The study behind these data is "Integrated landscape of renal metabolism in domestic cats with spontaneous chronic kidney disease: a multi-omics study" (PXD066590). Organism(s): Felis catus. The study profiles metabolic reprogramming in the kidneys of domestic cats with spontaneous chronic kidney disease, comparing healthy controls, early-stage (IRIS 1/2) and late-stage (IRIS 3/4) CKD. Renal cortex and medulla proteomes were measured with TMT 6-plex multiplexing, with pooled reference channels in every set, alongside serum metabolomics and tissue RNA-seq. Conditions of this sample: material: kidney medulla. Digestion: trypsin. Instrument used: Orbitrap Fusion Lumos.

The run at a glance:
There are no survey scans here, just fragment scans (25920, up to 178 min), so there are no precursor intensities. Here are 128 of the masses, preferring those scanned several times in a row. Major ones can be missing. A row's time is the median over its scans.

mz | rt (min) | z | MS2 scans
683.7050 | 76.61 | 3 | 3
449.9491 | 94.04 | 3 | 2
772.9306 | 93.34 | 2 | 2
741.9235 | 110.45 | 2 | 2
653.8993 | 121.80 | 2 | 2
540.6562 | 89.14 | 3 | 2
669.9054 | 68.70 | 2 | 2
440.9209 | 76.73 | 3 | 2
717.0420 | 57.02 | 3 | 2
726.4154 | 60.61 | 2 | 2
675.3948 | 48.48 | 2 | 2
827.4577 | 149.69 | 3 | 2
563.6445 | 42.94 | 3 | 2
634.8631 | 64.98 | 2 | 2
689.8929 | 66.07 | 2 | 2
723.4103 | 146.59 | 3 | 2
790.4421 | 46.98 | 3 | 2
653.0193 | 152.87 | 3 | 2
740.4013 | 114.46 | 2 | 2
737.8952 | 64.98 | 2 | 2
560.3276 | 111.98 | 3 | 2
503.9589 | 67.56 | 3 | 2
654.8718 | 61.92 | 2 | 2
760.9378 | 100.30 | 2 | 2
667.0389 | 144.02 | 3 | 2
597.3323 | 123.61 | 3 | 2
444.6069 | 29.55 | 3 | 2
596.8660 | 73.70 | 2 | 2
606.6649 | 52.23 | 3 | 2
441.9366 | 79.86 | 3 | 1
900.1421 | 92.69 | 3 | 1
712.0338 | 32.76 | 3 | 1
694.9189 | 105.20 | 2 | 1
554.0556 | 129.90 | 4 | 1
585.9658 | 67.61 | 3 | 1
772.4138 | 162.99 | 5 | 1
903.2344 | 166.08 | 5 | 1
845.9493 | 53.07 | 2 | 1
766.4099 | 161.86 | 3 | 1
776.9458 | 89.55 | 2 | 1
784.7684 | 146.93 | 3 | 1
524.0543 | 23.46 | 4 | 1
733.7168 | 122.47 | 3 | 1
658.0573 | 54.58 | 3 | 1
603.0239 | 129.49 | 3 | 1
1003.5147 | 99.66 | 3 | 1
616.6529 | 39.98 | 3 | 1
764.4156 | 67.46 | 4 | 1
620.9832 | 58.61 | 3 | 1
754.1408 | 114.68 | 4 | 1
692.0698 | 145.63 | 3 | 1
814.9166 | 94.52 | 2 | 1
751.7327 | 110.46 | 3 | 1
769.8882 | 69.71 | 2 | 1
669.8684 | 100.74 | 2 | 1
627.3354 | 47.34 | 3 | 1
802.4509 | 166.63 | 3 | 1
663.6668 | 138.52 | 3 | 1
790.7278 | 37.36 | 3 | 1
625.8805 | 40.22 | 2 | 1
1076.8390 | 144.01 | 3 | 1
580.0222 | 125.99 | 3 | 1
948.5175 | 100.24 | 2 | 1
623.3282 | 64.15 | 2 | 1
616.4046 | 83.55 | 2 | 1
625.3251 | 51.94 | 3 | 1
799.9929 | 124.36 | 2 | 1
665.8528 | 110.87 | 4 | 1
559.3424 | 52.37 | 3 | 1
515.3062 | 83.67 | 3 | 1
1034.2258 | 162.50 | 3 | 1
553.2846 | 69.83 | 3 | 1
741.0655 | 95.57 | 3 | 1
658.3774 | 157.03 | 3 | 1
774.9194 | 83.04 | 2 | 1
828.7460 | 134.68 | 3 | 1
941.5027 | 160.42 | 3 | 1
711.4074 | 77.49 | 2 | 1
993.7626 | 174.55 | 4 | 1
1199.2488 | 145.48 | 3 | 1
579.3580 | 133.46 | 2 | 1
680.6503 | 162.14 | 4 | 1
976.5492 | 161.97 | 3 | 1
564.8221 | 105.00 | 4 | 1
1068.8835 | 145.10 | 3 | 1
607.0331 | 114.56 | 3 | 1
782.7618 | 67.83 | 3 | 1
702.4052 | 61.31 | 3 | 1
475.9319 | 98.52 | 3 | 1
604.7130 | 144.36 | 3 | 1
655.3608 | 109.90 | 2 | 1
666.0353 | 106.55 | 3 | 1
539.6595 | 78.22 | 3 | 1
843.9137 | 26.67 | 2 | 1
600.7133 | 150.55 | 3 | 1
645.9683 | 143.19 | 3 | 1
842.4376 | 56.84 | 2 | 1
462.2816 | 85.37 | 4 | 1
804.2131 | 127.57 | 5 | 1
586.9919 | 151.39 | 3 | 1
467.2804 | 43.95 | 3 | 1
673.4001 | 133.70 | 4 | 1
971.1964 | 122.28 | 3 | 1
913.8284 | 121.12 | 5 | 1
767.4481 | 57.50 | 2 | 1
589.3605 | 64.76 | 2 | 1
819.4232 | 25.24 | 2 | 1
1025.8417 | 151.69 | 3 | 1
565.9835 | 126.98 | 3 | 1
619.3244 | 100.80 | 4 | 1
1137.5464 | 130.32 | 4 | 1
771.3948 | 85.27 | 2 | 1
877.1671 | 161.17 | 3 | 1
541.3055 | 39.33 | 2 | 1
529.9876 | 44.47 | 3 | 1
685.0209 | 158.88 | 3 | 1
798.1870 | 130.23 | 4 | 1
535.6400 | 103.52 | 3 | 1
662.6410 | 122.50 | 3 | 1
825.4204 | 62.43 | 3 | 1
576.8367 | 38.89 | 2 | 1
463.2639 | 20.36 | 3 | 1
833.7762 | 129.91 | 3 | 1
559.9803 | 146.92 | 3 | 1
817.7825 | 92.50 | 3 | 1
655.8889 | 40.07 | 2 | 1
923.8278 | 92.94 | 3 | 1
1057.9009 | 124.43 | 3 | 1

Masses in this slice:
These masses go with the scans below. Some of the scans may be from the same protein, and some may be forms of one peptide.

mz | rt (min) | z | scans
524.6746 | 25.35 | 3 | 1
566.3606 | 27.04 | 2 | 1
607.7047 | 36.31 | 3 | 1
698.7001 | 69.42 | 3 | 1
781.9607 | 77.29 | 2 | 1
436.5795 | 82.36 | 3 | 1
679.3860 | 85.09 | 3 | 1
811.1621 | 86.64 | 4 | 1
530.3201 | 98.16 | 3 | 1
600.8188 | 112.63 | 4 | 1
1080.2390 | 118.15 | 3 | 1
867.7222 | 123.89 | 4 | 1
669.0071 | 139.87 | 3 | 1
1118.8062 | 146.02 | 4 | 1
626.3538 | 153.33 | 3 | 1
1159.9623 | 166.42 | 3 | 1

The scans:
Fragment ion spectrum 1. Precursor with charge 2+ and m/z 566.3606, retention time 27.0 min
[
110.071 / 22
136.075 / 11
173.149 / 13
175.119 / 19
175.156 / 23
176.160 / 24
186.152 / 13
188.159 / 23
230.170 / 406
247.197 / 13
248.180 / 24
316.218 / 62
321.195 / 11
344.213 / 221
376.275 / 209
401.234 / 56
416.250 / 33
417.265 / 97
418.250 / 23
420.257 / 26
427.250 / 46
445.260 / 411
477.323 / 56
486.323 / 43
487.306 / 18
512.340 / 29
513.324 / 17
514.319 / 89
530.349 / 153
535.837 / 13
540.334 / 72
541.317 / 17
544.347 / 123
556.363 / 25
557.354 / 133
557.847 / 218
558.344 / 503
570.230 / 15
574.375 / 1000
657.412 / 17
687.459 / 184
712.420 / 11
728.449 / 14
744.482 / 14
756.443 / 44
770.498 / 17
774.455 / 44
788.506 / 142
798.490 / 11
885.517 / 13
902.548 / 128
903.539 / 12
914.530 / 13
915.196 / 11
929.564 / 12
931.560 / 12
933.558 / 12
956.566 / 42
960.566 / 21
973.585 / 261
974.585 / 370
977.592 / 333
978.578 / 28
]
Candidate peptides: no confident match

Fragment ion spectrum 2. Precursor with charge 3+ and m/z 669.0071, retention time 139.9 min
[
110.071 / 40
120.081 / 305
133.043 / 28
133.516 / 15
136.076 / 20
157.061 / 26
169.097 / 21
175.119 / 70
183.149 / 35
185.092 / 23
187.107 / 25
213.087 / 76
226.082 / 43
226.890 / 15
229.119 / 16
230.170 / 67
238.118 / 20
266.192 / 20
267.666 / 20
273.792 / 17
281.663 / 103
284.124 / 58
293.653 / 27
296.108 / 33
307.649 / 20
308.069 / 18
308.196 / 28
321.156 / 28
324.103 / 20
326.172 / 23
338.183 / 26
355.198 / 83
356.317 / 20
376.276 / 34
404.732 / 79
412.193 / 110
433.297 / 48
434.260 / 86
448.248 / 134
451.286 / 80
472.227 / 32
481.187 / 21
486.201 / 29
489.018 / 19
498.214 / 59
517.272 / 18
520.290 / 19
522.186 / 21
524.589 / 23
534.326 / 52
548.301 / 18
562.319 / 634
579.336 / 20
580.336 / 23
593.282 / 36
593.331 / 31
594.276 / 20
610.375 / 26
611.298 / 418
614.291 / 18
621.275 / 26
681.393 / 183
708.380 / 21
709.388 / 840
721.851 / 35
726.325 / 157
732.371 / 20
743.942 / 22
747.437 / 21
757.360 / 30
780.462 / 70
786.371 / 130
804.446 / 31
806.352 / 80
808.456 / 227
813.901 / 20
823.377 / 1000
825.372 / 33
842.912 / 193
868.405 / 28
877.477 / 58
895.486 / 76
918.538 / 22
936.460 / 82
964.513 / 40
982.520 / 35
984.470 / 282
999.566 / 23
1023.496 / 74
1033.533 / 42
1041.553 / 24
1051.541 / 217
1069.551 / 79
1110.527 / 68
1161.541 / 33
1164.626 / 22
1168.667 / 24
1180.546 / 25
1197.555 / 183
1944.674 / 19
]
Candidate peptides:
#1 [TMT6plex]-GFQFVSSSLPDIC[Carbamidomethyl]YR (99%)
Source protein: CCHC-type domain-containing protein (CNBP, A0ABI7WW37)
Peak labels: [(175.119, "y1 +R"), (338.183, "y2 +Y"), (498.214, "y3 +C[Carbamidomethyl]"), (611.298, "y4 +I"), (726.325, "y5 +D"), (823.377, "y6 +P"), (412.193, "y6++"), (936.460, "y7 +L"), (1023.496, "y8 +S"), (1110.527, "y9 +S"), (1197.555, "y10 +S"), (524.589, "y13+++ +QFV"), (434.260, "b2 +[TMT6plex]-GF"), (562.319, "b3 +Q"), (709.388, "b4 +F"), (808.456, "b5 +V"), (895.486, "b6 +S"), (982.520, "b7 +S"), (1069.551, "b8 +S"), (321.156, "y2-NH3"), (481.187, "y3-NH3"), (594.276, "y4-NH3"), (806.352, "y6-NH3"), (877.477, "b6-H2O"), (964.513, "b7-H2O"), (1051.541, "b8-H2O"), (1164.626, "b9-H2O"), (534.326, "a3"), (681.393, "a4"), (780.462, "a5"), (1041.553, "a8"), (169.097, "int VS-H2O"), (185.092, "int PD-CO"), (187.107, "int VS"), (213.087, "int PD"), (229.119, "int DI"), (296.108, "int C[Carbamidomethyl]Y-CO"), (324.103, "int C[Carbamidomethyl]Y"), (326.172, "int LPD"), (486.201, "int PDIC[Carbamidomethyl]"), (120.081, "imm(F)"), (133.043, "imm(C(cam))"), (136.076, "imm(Y)"), (230.170, "whole tag")]

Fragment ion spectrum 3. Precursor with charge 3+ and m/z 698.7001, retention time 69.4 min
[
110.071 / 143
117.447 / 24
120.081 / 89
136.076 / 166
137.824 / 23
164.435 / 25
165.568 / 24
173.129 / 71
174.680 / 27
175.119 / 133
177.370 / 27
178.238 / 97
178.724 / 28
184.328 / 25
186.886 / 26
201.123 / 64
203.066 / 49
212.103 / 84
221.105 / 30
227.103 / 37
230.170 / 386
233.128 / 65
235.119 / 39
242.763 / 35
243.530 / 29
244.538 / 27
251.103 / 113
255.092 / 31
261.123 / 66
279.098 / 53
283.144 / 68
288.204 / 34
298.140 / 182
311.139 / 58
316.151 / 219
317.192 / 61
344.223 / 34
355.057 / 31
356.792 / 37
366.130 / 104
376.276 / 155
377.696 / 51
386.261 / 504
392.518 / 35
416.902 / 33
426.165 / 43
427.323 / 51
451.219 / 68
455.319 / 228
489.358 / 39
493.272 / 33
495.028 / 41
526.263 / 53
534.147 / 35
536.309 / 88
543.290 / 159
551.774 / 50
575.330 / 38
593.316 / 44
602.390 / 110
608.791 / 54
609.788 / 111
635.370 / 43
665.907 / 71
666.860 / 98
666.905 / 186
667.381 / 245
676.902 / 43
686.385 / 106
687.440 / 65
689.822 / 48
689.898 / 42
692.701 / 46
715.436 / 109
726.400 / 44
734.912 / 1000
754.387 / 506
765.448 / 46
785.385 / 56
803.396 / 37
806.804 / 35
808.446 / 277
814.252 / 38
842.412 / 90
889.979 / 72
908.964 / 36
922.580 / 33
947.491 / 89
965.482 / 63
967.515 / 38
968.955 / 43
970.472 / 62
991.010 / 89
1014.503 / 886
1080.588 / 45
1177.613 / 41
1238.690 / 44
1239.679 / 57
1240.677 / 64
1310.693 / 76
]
Candidate peptides: unassigned

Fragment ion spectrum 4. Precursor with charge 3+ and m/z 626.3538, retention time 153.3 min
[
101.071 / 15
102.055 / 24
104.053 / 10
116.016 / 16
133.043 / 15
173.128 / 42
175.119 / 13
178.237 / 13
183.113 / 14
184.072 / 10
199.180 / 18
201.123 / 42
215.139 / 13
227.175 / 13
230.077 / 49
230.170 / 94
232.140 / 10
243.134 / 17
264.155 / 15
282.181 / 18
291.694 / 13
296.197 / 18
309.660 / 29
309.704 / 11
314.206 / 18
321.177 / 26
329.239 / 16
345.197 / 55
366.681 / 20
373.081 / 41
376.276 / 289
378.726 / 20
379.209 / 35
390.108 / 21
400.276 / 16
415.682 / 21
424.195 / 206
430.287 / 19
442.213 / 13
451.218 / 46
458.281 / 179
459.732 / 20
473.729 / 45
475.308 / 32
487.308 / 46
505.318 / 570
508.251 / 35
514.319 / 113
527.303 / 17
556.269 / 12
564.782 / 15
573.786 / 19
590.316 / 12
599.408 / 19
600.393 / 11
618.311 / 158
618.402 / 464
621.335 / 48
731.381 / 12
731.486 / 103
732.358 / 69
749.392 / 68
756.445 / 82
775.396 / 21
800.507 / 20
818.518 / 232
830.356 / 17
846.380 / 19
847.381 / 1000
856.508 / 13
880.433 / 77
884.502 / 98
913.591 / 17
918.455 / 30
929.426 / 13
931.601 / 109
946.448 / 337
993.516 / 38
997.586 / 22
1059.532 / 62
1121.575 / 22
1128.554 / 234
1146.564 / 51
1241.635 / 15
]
Candidate peptides:
#1 [TMT6plex]-DIC[Carbamidomethyl]NDVLSLLEK[TMT6plex] (99%)
Source protein: 14-3-3 domain-containing protein (YWHAZ, A0ABI7YZZ8)
Peak labels: [(376.276, "y1 +K[TMT6plex]"), (505.318, "y2 +E"), (618.402, "y3 +L"), (309.704, "y3++"), (731.486, "y4 +L"), (818.518, "y5 +S"), (931.601, "y6 +L"), (345.197, "b1 +[TMT6plex]-D"), (458.281, "b2 +I"), (618.311, "b3 +C[Carbamidomethyl]"), (732.358, "b4 +N"), (847.381, "b5 +D"), (946.448, "b6 +V"), (1059.532, "b7 +L"), (1146.564, "b8 +S"), (487.308, "y2-H2O"), (600.393, "y3-H2O"), (800.507, "y5-H2O"), (913.591, "y6-H2O"), (830.356, "b5-NH3"), (929.426, "b6-NH3"), (1128.554, "b8-H2O"), (1241.635, "b9-H2O"), (430.287, "a2"), (590.316, "a3"), (918.455, "a6"), (173.128, "int LS-CO"), (183.113, "int LS-H2O"), (199.180, "int LL-CO"), (201.123, "int LS"), (215.139, "int LE-CO"), (227.175, "int LL"), (230.077, "int ND"), (243.134, "int LE"), (296.197, "int LSL-H2O"), (314.206, "int LSL"), (390.108, "int C[Carbamidomethyl]ND"), (102.055, "imm(E)"), (133.043, "imm(C(cam))"), (230.170, "whole tag")]

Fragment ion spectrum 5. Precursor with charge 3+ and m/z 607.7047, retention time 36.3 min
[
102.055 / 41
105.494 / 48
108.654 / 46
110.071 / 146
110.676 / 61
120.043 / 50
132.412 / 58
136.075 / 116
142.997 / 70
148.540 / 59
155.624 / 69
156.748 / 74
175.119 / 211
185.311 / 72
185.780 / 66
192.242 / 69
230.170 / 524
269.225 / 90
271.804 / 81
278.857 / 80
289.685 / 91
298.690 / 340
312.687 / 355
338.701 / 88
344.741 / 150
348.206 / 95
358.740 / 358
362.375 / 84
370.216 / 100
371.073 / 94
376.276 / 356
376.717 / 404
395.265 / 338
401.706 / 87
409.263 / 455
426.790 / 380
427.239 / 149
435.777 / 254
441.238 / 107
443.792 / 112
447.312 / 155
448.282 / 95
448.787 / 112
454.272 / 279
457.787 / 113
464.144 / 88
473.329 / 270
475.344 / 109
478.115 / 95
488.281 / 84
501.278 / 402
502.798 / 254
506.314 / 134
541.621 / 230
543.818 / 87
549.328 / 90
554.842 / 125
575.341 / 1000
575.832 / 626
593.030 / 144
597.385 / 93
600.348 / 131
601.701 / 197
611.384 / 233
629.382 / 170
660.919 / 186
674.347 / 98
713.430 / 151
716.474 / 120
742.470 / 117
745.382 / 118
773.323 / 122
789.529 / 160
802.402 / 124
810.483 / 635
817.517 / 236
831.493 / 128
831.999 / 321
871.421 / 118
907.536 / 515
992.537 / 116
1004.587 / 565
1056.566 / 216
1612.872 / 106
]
Candidate peptides:
#1 [TMT6plex]-K[TMT6plex]ETPPPLVPSAAR (99%)
Source protein: Methylosome protein WDR77 (WDR77, A0ABI7YZT5)
Peak labels: [(175.119, "y1 +R"), (501.278, "y5"), (600.348, "y6 +V"), (713.430, "y7 +L"), (810.483, "y8 +P"), (907.536, "y9 +P"), (454.272, "y9++"), (1004.587, "y10 +P"), (502.798, "y10++"), (716.474, "b2 +[TMT6plex]-K[TMT6plex]E"), (358.740, "b2++"), (817.517, "b3 +T"), (409.263, "b3++"), (457.787, "b4++ +P"), (506.314, "b5++ +P"), (554.842, "b6++ +P"), (611.384, "b7++ +L"), (660.919, "b8++ +V"), (448.787, "b4-H2O++"), (789.529, "a3"), (601.701, "prec-H2O+++"), (102.055, "imm(E)"), (230.170, "whole tag")]

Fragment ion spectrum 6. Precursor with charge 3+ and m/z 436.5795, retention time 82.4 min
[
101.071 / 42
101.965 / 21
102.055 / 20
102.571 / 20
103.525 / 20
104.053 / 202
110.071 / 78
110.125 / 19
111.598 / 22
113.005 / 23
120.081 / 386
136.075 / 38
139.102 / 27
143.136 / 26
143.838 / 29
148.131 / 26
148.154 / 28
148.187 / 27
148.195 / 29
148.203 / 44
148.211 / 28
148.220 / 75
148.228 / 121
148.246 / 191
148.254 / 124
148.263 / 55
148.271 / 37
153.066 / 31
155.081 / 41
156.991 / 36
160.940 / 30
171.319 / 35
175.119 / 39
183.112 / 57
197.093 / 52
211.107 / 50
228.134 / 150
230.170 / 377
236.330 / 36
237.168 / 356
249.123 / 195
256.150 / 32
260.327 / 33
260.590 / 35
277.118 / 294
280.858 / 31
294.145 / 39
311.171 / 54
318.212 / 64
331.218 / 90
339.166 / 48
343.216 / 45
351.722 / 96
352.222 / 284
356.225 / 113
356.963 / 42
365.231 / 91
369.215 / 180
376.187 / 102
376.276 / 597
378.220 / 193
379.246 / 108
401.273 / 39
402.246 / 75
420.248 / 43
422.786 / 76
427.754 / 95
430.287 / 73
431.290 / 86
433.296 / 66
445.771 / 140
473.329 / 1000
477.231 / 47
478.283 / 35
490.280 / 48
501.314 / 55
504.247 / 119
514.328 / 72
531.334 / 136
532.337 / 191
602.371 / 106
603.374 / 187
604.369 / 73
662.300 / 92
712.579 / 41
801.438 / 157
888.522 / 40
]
Candidate peptides:
#1 FEVQVTMPK[TMT6plex] (99%)
Source protein: Alpha-2-macroglobulin (A2M, A0ABI7YCN6)
Peak labels: [(376.276, "y1 +K[TMT6plex]"), (473.329, "y2 +P"), (237.168, "y2++"), (604.369, "y3 +M"), (277.118, "b2 +FE"), (376.187, "b3 +V"), (504.247, "b4 +Q"), (249.123, "a2"), (101.071, "imm(Q)"), (102.055, "imm(E)"), (104.053, "imm(M)"), (120.081, "imm(F)"), (230.170, "whole tag")]

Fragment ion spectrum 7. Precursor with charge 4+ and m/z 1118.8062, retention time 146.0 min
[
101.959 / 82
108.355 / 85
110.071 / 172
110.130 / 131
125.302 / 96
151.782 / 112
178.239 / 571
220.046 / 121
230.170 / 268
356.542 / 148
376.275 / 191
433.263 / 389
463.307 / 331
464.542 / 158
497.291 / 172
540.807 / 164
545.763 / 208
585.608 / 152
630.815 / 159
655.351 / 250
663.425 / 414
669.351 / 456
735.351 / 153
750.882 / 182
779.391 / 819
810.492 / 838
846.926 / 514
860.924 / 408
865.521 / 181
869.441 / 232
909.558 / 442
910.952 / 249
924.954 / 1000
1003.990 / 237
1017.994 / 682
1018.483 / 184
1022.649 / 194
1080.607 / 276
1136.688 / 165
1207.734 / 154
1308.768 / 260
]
Candidate peptides:
#1 [TMT6plex]-YK[TMT6plex]DQSPC[Carbamidomethyl]YGYQWVSAENEEAYHTANLVFSLSK[TMT6plex] (99%)
Source protein: Alpha-2-macroglobulin (A2M, A0ABI7YCN6)
Peak labels: [(376.275, "y1 +K[TMT6plex]"), (463.307, "y2 +S"), (663.425, "y4 +SL"), (810.492, "y5 +F"), (909.558, "y6 +V"), (1022.649, "y7 +L"), (1136.688, "y8 +N"), (1207.734, "y9 +A"), (1308.768, "y10 +T"), (865.521, "b3 +[TMT6plex]-YK[TMT6plex]D"), (433.263, "b3++"), (497.291, "b4++ +Q"), (1080.607, "b5 +S"), (540.807, "b5++"), (669.351, "b7++ +PC[Carbamidomethyl]"), (750.882, "b8++ +Y"), (779.391, "b9++ +G"), (860.924, "b10++ +Y"), (924.954, "b11++ +Q"), (1017.994, "b12++ +W"), (110.071, "imm(H)"), (230.170, "whole tag")]

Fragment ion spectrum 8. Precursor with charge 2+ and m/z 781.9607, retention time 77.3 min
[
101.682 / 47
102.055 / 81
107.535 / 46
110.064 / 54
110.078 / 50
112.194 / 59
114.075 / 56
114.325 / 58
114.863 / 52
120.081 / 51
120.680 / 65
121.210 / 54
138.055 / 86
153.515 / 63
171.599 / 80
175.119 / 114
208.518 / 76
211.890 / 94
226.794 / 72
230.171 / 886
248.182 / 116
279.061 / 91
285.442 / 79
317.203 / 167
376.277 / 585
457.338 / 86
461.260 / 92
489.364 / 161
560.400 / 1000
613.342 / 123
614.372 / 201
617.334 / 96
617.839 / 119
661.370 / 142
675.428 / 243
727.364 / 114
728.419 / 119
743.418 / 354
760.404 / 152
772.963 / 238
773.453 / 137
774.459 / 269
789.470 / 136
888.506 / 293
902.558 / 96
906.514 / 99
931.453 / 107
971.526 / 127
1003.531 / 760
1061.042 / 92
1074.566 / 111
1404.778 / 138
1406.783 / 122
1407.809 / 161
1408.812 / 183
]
Candidate peptides:
#1 [TMT6plex]-SSGSLLNN[Deamidated]AIK[TMT6plex] (99%)
Source protein: Alpha-2-macroglobulin (A2M, A0ABI7YCN6)
Peak labels: [(376.277, "y1 +K[TMT6plex]"), (489.364, "y2 +I"), (560.400, "y3 +A"), (675.428, "y4 +N[Deamidated]"), (789.470, "y5 +N"), (902.558, "y6 +L"), (317.203, "b1 +[TMT6plex]-S"), (461.260, "b3 +SG"), (661.370, "b5 +SL"), (774.459, "b6 +L"), (888.506, "b7 +N"), (1003.531, "b8 +N[Deamidated]"), (1074.566, "b9 +A"), (772.963, "prec-H2O++"), (773.453, "prec-NH3++"), (230.171, "whole tag")]

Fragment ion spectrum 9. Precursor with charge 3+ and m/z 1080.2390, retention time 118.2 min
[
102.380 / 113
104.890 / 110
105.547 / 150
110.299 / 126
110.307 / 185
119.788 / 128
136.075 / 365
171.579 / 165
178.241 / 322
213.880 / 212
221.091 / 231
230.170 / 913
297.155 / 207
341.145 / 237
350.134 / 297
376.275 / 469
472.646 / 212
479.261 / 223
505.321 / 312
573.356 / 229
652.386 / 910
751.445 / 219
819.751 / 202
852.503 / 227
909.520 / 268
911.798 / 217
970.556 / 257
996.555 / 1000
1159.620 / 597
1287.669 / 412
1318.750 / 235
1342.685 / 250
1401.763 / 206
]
Candidate peptides:
#1 YGEATFTGTGK[TMT6plex]PAQVTIQYSGTVFEK[TMT6plex] (90%)
Source protein: Alpha-2-macroglobulin (A2M, A0ABI7YCN6)
Peak labels: [(376.275, "y1 +K[TMT6plex]"), (505.321, "y2 +E"), (652.386, "y3 +F"), (852.503, "y5 +TV"), (909.520, "y6 +G"), (996.555, "y7 +S"), (1159.620, "y8 +Y"), (1287.669, "y9 +Q"), (221.091, "b2 +YG"), (350.134, "b3 +E"), (1342.685, "b11"), (297.155, "int PAQ"), (573.356, "int GTGK[TMT6plex]"), (136.075, "imm(Y)"), (230.170, "whole tag")]

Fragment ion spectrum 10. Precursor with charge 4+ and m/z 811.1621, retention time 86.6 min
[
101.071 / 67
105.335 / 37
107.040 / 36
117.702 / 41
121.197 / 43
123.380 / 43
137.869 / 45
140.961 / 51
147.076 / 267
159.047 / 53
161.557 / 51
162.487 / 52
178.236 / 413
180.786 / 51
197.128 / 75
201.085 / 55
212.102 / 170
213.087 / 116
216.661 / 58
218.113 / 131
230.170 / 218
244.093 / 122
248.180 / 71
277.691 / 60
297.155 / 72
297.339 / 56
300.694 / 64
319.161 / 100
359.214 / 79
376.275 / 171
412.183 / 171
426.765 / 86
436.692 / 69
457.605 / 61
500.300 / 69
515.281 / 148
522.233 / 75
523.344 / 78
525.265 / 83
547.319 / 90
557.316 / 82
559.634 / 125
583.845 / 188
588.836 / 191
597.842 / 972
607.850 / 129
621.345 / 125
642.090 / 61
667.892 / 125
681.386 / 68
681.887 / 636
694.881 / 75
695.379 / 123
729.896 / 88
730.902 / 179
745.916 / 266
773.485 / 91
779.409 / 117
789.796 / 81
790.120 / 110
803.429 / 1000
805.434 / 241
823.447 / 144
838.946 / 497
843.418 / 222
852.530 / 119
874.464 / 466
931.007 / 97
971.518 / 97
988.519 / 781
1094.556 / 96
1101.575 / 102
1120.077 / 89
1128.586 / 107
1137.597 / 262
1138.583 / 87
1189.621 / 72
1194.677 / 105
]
Candidate peptides:
#1 [TMT6plex]-ALRPGQPGSTPAQDAALDPDPNPGSSPVTAQ (99%)
Source protein: 11-beta-hydroxysteroid dehydrogenase type 2 (HSD11B2, A0ABI7W842)
Peak labels: [(147.076, "y1 +Q"), (218.113, "y2 +A"), (319.161, "y3 +T"), (515.281, "y5 +PV"), (843.418, "y9"), (852.530, "b6"), (426.765, "b6++"), (547.319, "b9++ +PGS"), (1194.677, "b10 +T"), (597.842, "b10++"), (681.887, "b12++ +PA"), (745.916, "b13++ +Q"), (803.429, "b14++ +D"), (838.946, "b15++ +A"), (874.464, "b16++ +A"), (931.007, "b17++ +L"), (988.519, "b18++ +D"), (1094.556, "b20++ +PD"), (201.085, "y2-NH3"), (588.836, "b10-H2O++"), (197.128, "int PV"), (212.102, "int PN"), (213.087, "int DP"), (244.093, "int QD"), (297.155, "int PAQ"), (412.183, "int PAQD"), (525.265, "int PGSSPV"), (101.071, "imm(Q)"), (230.170, "whole tag")]

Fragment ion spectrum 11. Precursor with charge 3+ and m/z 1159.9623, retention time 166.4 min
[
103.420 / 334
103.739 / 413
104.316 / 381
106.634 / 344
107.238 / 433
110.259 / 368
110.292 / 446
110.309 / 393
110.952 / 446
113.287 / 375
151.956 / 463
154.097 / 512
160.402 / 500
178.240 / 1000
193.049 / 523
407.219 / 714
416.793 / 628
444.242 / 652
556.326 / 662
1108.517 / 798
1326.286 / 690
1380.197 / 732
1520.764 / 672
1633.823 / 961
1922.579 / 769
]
Candidate peptides:
#1 [TMT6plex]-DLGGSGPLAIGLSVALGHLLAIDYTGC[Carbamidomethyl]GINPAR (60%)
Source protein: Aquaporin-1 (AQP1, A0ABI7XLC5), if the peptide is right
Peak labels: [(1108.517, "y10"), (1520.764, "y14"), (1633.823, "y15 +L")]

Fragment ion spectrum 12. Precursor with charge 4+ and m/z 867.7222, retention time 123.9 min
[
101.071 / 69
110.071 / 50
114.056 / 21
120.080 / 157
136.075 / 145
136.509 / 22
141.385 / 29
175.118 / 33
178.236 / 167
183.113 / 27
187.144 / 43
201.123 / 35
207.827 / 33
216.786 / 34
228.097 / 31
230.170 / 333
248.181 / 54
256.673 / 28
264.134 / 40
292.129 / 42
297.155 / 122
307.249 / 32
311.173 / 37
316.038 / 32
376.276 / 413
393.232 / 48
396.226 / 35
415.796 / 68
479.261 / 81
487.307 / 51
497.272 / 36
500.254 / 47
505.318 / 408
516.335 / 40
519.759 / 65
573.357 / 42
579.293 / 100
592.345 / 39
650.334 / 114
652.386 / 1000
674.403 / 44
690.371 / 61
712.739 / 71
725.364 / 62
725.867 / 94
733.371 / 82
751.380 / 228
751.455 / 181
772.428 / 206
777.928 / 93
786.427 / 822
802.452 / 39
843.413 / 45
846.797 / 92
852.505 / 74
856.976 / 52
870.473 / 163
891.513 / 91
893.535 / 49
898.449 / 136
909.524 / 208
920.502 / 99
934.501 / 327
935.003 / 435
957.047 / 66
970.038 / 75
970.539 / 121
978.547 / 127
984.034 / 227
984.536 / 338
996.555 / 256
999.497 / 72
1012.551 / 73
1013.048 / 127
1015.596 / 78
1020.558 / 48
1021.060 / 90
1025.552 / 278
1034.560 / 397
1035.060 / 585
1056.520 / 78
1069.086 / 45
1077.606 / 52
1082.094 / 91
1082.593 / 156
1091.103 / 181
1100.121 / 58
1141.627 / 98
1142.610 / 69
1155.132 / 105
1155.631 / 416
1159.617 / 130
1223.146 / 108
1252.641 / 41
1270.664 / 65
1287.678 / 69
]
Against scan 9, this peptide measures about 229.16 Da heavier. Shared peaks include that scan's y1, y2, y3, y5, y6, y7, y8 and y9. Moved by the same mass: that scan's b3 to 579.293.
Candidate peptides:
#1 [TMT6plex]-YGEATFTGTGK[TMT6plex]PAQVTIQYSGTVFEK[TMT6plex] (99%)
Source protein: Alpha-2-macroglobulin (A2M, A0ABI7YCN6)
Peak labels: [(376.276, "y1 +K[TMT6plex]"), (505.318, "y2 +E"), (652.386, "y3 +F"), (751.455, "y4 +V"), (852.505, "y5 +T"), (909.524, "y6 +G"), (996.555, "y7 +S"), (1159.617, "y8 +Y"), (1287.678, "y9 +Q"), (393.232, "b1 +[TMT6plex]-Y"), (579.293, "b3 +GE"), (650.334, "b4 +A"), (751.380, "b5 +T"), (898.449, "b6 +F"), (999.497, "b7 +T"), (1056.520, "b8 +G"), (786.427, "b11++ +TGK[TMT6plex]"), (870.473, "b13++ +PA"), (934.501, "b14++ +Q"), (984.034, "b15++ +V"), (1034.560, "b16++ +T"), (1091.103, "b17++ +I"), (1155.132, "b18++ +Q"), (487.307, "y2-H2O"), (891.513, "y6-H2O"), (978.547, "y7-H2O"), (733.371, "b5-H2O"), (1025.552, "b16-H2O++"), (1082.094, "b17-H2O++"), (1082.593, "b17-NH3++"), (183.113, "int VT-H2O"), (201.123, "int VT"), (264.134, "int QY-CO"), (292.129, "int QY"), (297.155, "int PAQ"), (396.226, "int PAQV"), (497.272, "int PAQVT"), (516.335, "int TGK[TMT6plex]"), (573.357, "int GTGK[TMT6plex]"), (101.071, "imm(Q)"), (120.080, "imm(F)"), (136.075, "imm(Y)"), (230.170, "whole tag"), (935.003, "b14++ M+1"), (984.536, "b15++ M+1"), (1035.060, "b16++ M+1")]

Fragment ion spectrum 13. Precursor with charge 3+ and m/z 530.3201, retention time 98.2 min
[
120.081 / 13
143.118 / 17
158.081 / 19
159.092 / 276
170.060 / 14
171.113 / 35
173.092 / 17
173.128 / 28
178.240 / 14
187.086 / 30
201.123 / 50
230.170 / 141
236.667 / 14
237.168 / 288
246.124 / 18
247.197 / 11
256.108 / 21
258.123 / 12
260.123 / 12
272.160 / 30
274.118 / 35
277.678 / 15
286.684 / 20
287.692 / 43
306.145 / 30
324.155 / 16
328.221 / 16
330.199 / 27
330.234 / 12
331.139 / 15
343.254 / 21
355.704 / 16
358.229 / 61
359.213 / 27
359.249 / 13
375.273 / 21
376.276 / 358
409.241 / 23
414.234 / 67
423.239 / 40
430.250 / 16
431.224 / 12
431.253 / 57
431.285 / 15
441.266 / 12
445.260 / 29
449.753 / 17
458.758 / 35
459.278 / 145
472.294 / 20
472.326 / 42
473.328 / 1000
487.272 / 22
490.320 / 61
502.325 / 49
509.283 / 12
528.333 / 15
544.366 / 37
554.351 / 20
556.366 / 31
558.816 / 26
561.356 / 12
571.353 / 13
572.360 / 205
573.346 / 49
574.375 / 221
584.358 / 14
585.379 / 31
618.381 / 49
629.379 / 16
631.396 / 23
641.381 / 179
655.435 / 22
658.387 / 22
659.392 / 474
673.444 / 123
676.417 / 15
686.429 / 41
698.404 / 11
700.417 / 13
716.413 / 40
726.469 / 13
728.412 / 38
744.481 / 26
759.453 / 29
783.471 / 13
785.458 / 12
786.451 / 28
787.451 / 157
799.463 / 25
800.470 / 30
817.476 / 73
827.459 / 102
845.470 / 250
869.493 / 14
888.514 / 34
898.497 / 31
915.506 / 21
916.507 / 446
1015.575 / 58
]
Candidate peptides:
#1 [TMT6plex]-QTLSWAVTPK[TMT6plex] (99%)
Source protein: Alpha-2-macroglobulin (A2M, A0ABI7YCN6)
Peak labels: [(376.276, "y1 +K[TMT6plex]"), (473.328, "y2 +P"), (237.168, "y2++"), (574.375, "y3 +T"), (287.692, "y3++"), (673.444, "y4 +V"), (744.481, "y5 +A"), (358.229, "b1 +[TMT6plex]-Q"), (459.278, "b2 +T"), (572.360, "b3 +L"), (659.392, "b4 +S"), (845.470, "b5 +W"), (916.507, "b6 +A"), (1015.575, "b7 +V"), (359.249, "y1-NH3"), (556.366, "y3-H2O"), (655.435, "y4-H2O"), (328.221, "y4-H2O++"), (726.469, "y5-H2O"), (441.266, "b2-H2O"), (554.351, "b3-H2O"), (641.381, "b4-H2O"), (827.459, "b5-H2O"), (898.497, "b6-H2O"), (330.234, "a1"), (431.285, "a2"), (544.366, "a3"), (631.396, "a4"), (817.476, "a5"), (888.514, "a6"), (143.118, "int AV-CO"), (171.113, "int AV"), (173.128, "int LS-CO"), (201.123, "int LS"), (246.124, "int SW-CO"), (256.108, "int SW-H2O"), (258.123, "int WA"), (272.160, "int AVT"), (274.118, "int SW"), (159.092, "imm(W)"), (230.170, "whole tag")]

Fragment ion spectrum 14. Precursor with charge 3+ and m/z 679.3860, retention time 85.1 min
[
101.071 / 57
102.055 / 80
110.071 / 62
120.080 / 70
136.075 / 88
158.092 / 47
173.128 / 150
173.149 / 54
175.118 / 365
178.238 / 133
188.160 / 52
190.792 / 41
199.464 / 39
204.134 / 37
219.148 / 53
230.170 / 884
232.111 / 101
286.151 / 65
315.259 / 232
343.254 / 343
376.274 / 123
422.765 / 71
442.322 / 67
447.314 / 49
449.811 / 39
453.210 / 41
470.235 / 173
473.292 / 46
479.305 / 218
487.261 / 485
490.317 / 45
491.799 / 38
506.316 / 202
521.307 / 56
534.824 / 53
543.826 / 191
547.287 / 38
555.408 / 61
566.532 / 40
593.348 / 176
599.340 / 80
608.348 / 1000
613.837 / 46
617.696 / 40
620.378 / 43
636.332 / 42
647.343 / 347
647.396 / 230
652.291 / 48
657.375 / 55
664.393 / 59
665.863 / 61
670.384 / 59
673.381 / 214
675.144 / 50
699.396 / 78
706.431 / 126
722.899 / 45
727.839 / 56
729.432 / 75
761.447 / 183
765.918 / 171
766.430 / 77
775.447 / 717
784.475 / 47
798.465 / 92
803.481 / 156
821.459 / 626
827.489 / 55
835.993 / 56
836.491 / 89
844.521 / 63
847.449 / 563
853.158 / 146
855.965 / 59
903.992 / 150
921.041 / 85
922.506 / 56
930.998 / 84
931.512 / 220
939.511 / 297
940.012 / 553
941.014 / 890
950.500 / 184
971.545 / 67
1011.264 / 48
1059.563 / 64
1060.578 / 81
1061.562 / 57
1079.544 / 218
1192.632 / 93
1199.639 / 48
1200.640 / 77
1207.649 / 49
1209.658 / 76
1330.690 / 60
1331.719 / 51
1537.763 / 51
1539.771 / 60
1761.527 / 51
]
Candidate peptides:
#1 [TMT6plex]-IYSLDEELK[TMT6plex]PSQR (99%)
Source protein: Anaphylatoxin-like domain-containing protein (A0ABI7X0R5)
Peak labels: [(175.118, "y1 +R"), (487.261, "y4 +PSQ"), (844.521, "y5 +K[TMT6plex]"), (422.765, "y5++"), (479.305, "y6++ +L"), (543.826, "y7++ +E"), (608.348, "y8++ +E"), (665.863, "y9++ +D"), (765.918, "y11++ +SL"), (847.449, "y12++ +Y"), (343.254, "b1 +[TMT6plex]-I"), (506.316, "b2 +Y"), (593.348, "b3 +S"), (706.431, "b4 +L"), (821.459, "b5 +D"), (950.500, "b6 +E"), (1079.544, "b7 +E"), (1192.632, "b8 +L"), (775.447, "b9++ +K[TMT6plex]"), (931.512, "b12++ +PSQ"), (158.092, "y1-NH3"), (286.151, "y2-NH3"), (470.235, "y4-NH3"), (827.489, "y5-NH3"), (534.824, "y7-H2O++"), (599.340, "y8-H2O++"), (922.506, "b12-H2O++"), (315.259, "a1"), (673.381, "prec-H2O+++"), (729.432, "int EELK[TMT6plex]"), (101.071, "imm(Q)"), (102.055, "imm(E)"), (136.075, "imm(Y)"), (230.170, "whole tag")]

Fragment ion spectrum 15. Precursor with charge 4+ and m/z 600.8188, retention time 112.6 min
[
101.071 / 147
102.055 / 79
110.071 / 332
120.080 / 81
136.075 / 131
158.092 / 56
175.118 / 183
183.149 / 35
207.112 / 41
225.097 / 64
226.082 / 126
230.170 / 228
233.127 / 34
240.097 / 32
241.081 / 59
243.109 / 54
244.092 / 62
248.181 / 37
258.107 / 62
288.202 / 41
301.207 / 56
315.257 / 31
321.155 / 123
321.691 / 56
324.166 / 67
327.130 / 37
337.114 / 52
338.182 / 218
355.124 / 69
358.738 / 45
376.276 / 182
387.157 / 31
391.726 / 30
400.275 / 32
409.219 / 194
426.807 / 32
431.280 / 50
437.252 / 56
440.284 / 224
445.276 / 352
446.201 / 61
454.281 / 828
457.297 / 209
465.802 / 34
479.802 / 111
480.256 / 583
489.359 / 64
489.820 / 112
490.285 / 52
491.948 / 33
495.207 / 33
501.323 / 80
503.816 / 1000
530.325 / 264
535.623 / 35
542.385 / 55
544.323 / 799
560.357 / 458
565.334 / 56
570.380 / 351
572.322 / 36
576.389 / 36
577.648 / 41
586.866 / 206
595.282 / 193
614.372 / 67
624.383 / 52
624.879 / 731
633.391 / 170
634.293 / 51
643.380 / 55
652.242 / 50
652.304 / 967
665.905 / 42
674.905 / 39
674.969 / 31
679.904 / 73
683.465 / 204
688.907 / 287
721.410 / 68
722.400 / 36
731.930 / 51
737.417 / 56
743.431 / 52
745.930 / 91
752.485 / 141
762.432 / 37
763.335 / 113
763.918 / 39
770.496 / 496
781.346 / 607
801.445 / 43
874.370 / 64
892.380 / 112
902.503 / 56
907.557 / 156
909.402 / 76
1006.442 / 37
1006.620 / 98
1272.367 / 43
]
Candidate peptides: unassigned

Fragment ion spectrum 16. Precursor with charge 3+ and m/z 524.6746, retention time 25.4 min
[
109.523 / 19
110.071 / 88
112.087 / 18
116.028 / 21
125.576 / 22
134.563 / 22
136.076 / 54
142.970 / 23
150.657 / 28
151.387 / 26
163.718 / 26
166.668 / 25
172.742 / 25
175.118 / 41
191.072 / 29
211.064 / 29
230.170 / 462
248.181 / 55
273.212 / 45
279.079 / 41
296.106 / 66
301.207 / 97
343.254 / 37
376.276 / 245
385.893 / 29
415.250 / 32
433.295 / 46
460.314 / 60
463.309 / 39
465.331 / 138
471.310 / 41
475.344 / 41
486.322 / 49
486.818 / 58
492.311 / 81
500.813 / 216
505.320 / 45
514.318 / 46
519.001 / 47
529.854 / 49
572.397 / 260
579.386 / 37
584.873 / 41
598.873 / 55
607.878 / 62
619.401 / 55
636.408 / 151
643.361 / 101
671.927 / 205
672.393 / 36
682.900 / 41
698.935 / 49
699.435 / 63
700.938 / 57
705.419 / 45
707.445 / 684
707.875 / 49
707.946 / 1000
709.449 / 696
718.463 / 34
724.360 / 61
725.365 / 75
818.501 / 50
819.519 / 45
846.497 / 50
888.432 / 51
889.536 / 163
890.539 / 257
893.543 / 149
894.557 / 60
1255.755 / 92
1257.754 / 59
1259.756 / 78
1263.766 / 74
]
Candidate peptides:
#1 [TMT6plex]-ANVEK[TMT6plex]PVK[TMT6plex] (99%)
Source protein: PDZ GRASP-type domain-containing protein (GORASP2, A0ABI7YVC2)
Peak labels: [(376.276, "y1 +K[TMT6plex]"), (475.344, "y2 +V"), (572.397, "y3 +P"), (465.331, "y4++ +K[TMT6plex]"), (529.854, "y5++ +E"), (579.386, "y6++ +V"), (636.408, "y7++ +N"), (301.207, "b1 +[TMT6plex]-A"), (415.250, "b2 +N"), (514.318, "b3 +V"), (643.361, "b4 +E"), (500.813, "b5++ +K[TMT6plex]"), (598.873, "b7++ +PV"), (273.212, "a1"), (486.322, "a3"), (519.001, "prec-NH3+++"), (230.170, "whole tag")]

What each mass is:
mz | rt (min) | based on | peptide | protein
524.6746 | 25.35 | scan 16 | [TMT6plex]-ANVEK[TMT6plex]PVK[TMT6plex] | GORASP2
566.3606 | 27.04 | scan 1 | unlabelled | -
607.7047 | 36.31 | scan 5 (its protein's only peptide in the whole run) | [TMT6plex]-K[TMT6plex]ETPPPLVPSAAR | WDR77 (rests on one peptide)
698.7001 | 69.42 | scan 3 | unlabelled | -
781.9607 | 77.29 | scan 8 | [TMT6plex]-SSGSLLNN[Deamidated]AIK[TMT6plex] | A2M
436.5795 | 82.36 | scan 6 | FEVQVTMPK[TMT6plex] | A2M
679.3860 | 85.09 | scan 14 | [TMT6plex]-IYSLDEELK[TMT6plex]PSQR | Anaphylatoxin-like domain-containing protein (A0ABI7X0R5)
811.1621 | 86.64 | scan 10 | [TMT6plex]-ALRPGQPGSTPAQDAALDPDPNPGSSPVTAQ | HSD11B2
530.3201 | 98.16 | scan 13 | [TMT6plex]-QTLSWAVTPK[TMT6plex] | A2M
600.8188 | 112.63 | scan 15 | unlabelled | -
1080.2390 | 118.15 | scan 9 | YGEATFTGTGK[TMT6plex]PAQVTIQYSGTVFEK[TMT6plex] | A2M
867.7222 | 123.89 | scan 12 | [TMT6plex]-YGEATFTGTGK[TMT6plex]PAQVTIQYSGTVFEK[TMT6plex] | A2M
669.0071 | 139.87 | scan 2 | [TMT6plex]-GFQFVSSSLPDIC[Carbamidomethyl]YR | CNBP
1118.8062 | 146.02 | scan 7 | [TMT6plex]-YK[TMT6plex]DQSPC[Carbamidomethyl]YGYQWVSAENEEAYHTANLVFSLSK[TMT6plex] | A2M
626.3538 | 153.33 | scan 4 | [TMT6plex]-DIC[Carbamidomethyl]NDVLSLLEK[TMT6plex] | YWHAZ
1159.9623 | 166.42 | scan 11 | [TMT6plex]-DLGGSGPLAIGLSVALGHLLAIDYTGC[Carbamidomethyl]GINPAR (uncertain) | AQP1, if the peptide is right

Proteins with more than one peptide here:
- Scans 6, 7, 8, 9, 12 and 13: 5 peptides of Alpha-2-macroglobulin (A2M, A0ABI7YCN6). These scans cover residues 218-226, 414-445, 844-853, 1072-1082 and 1254-1279 of its 1464 residues.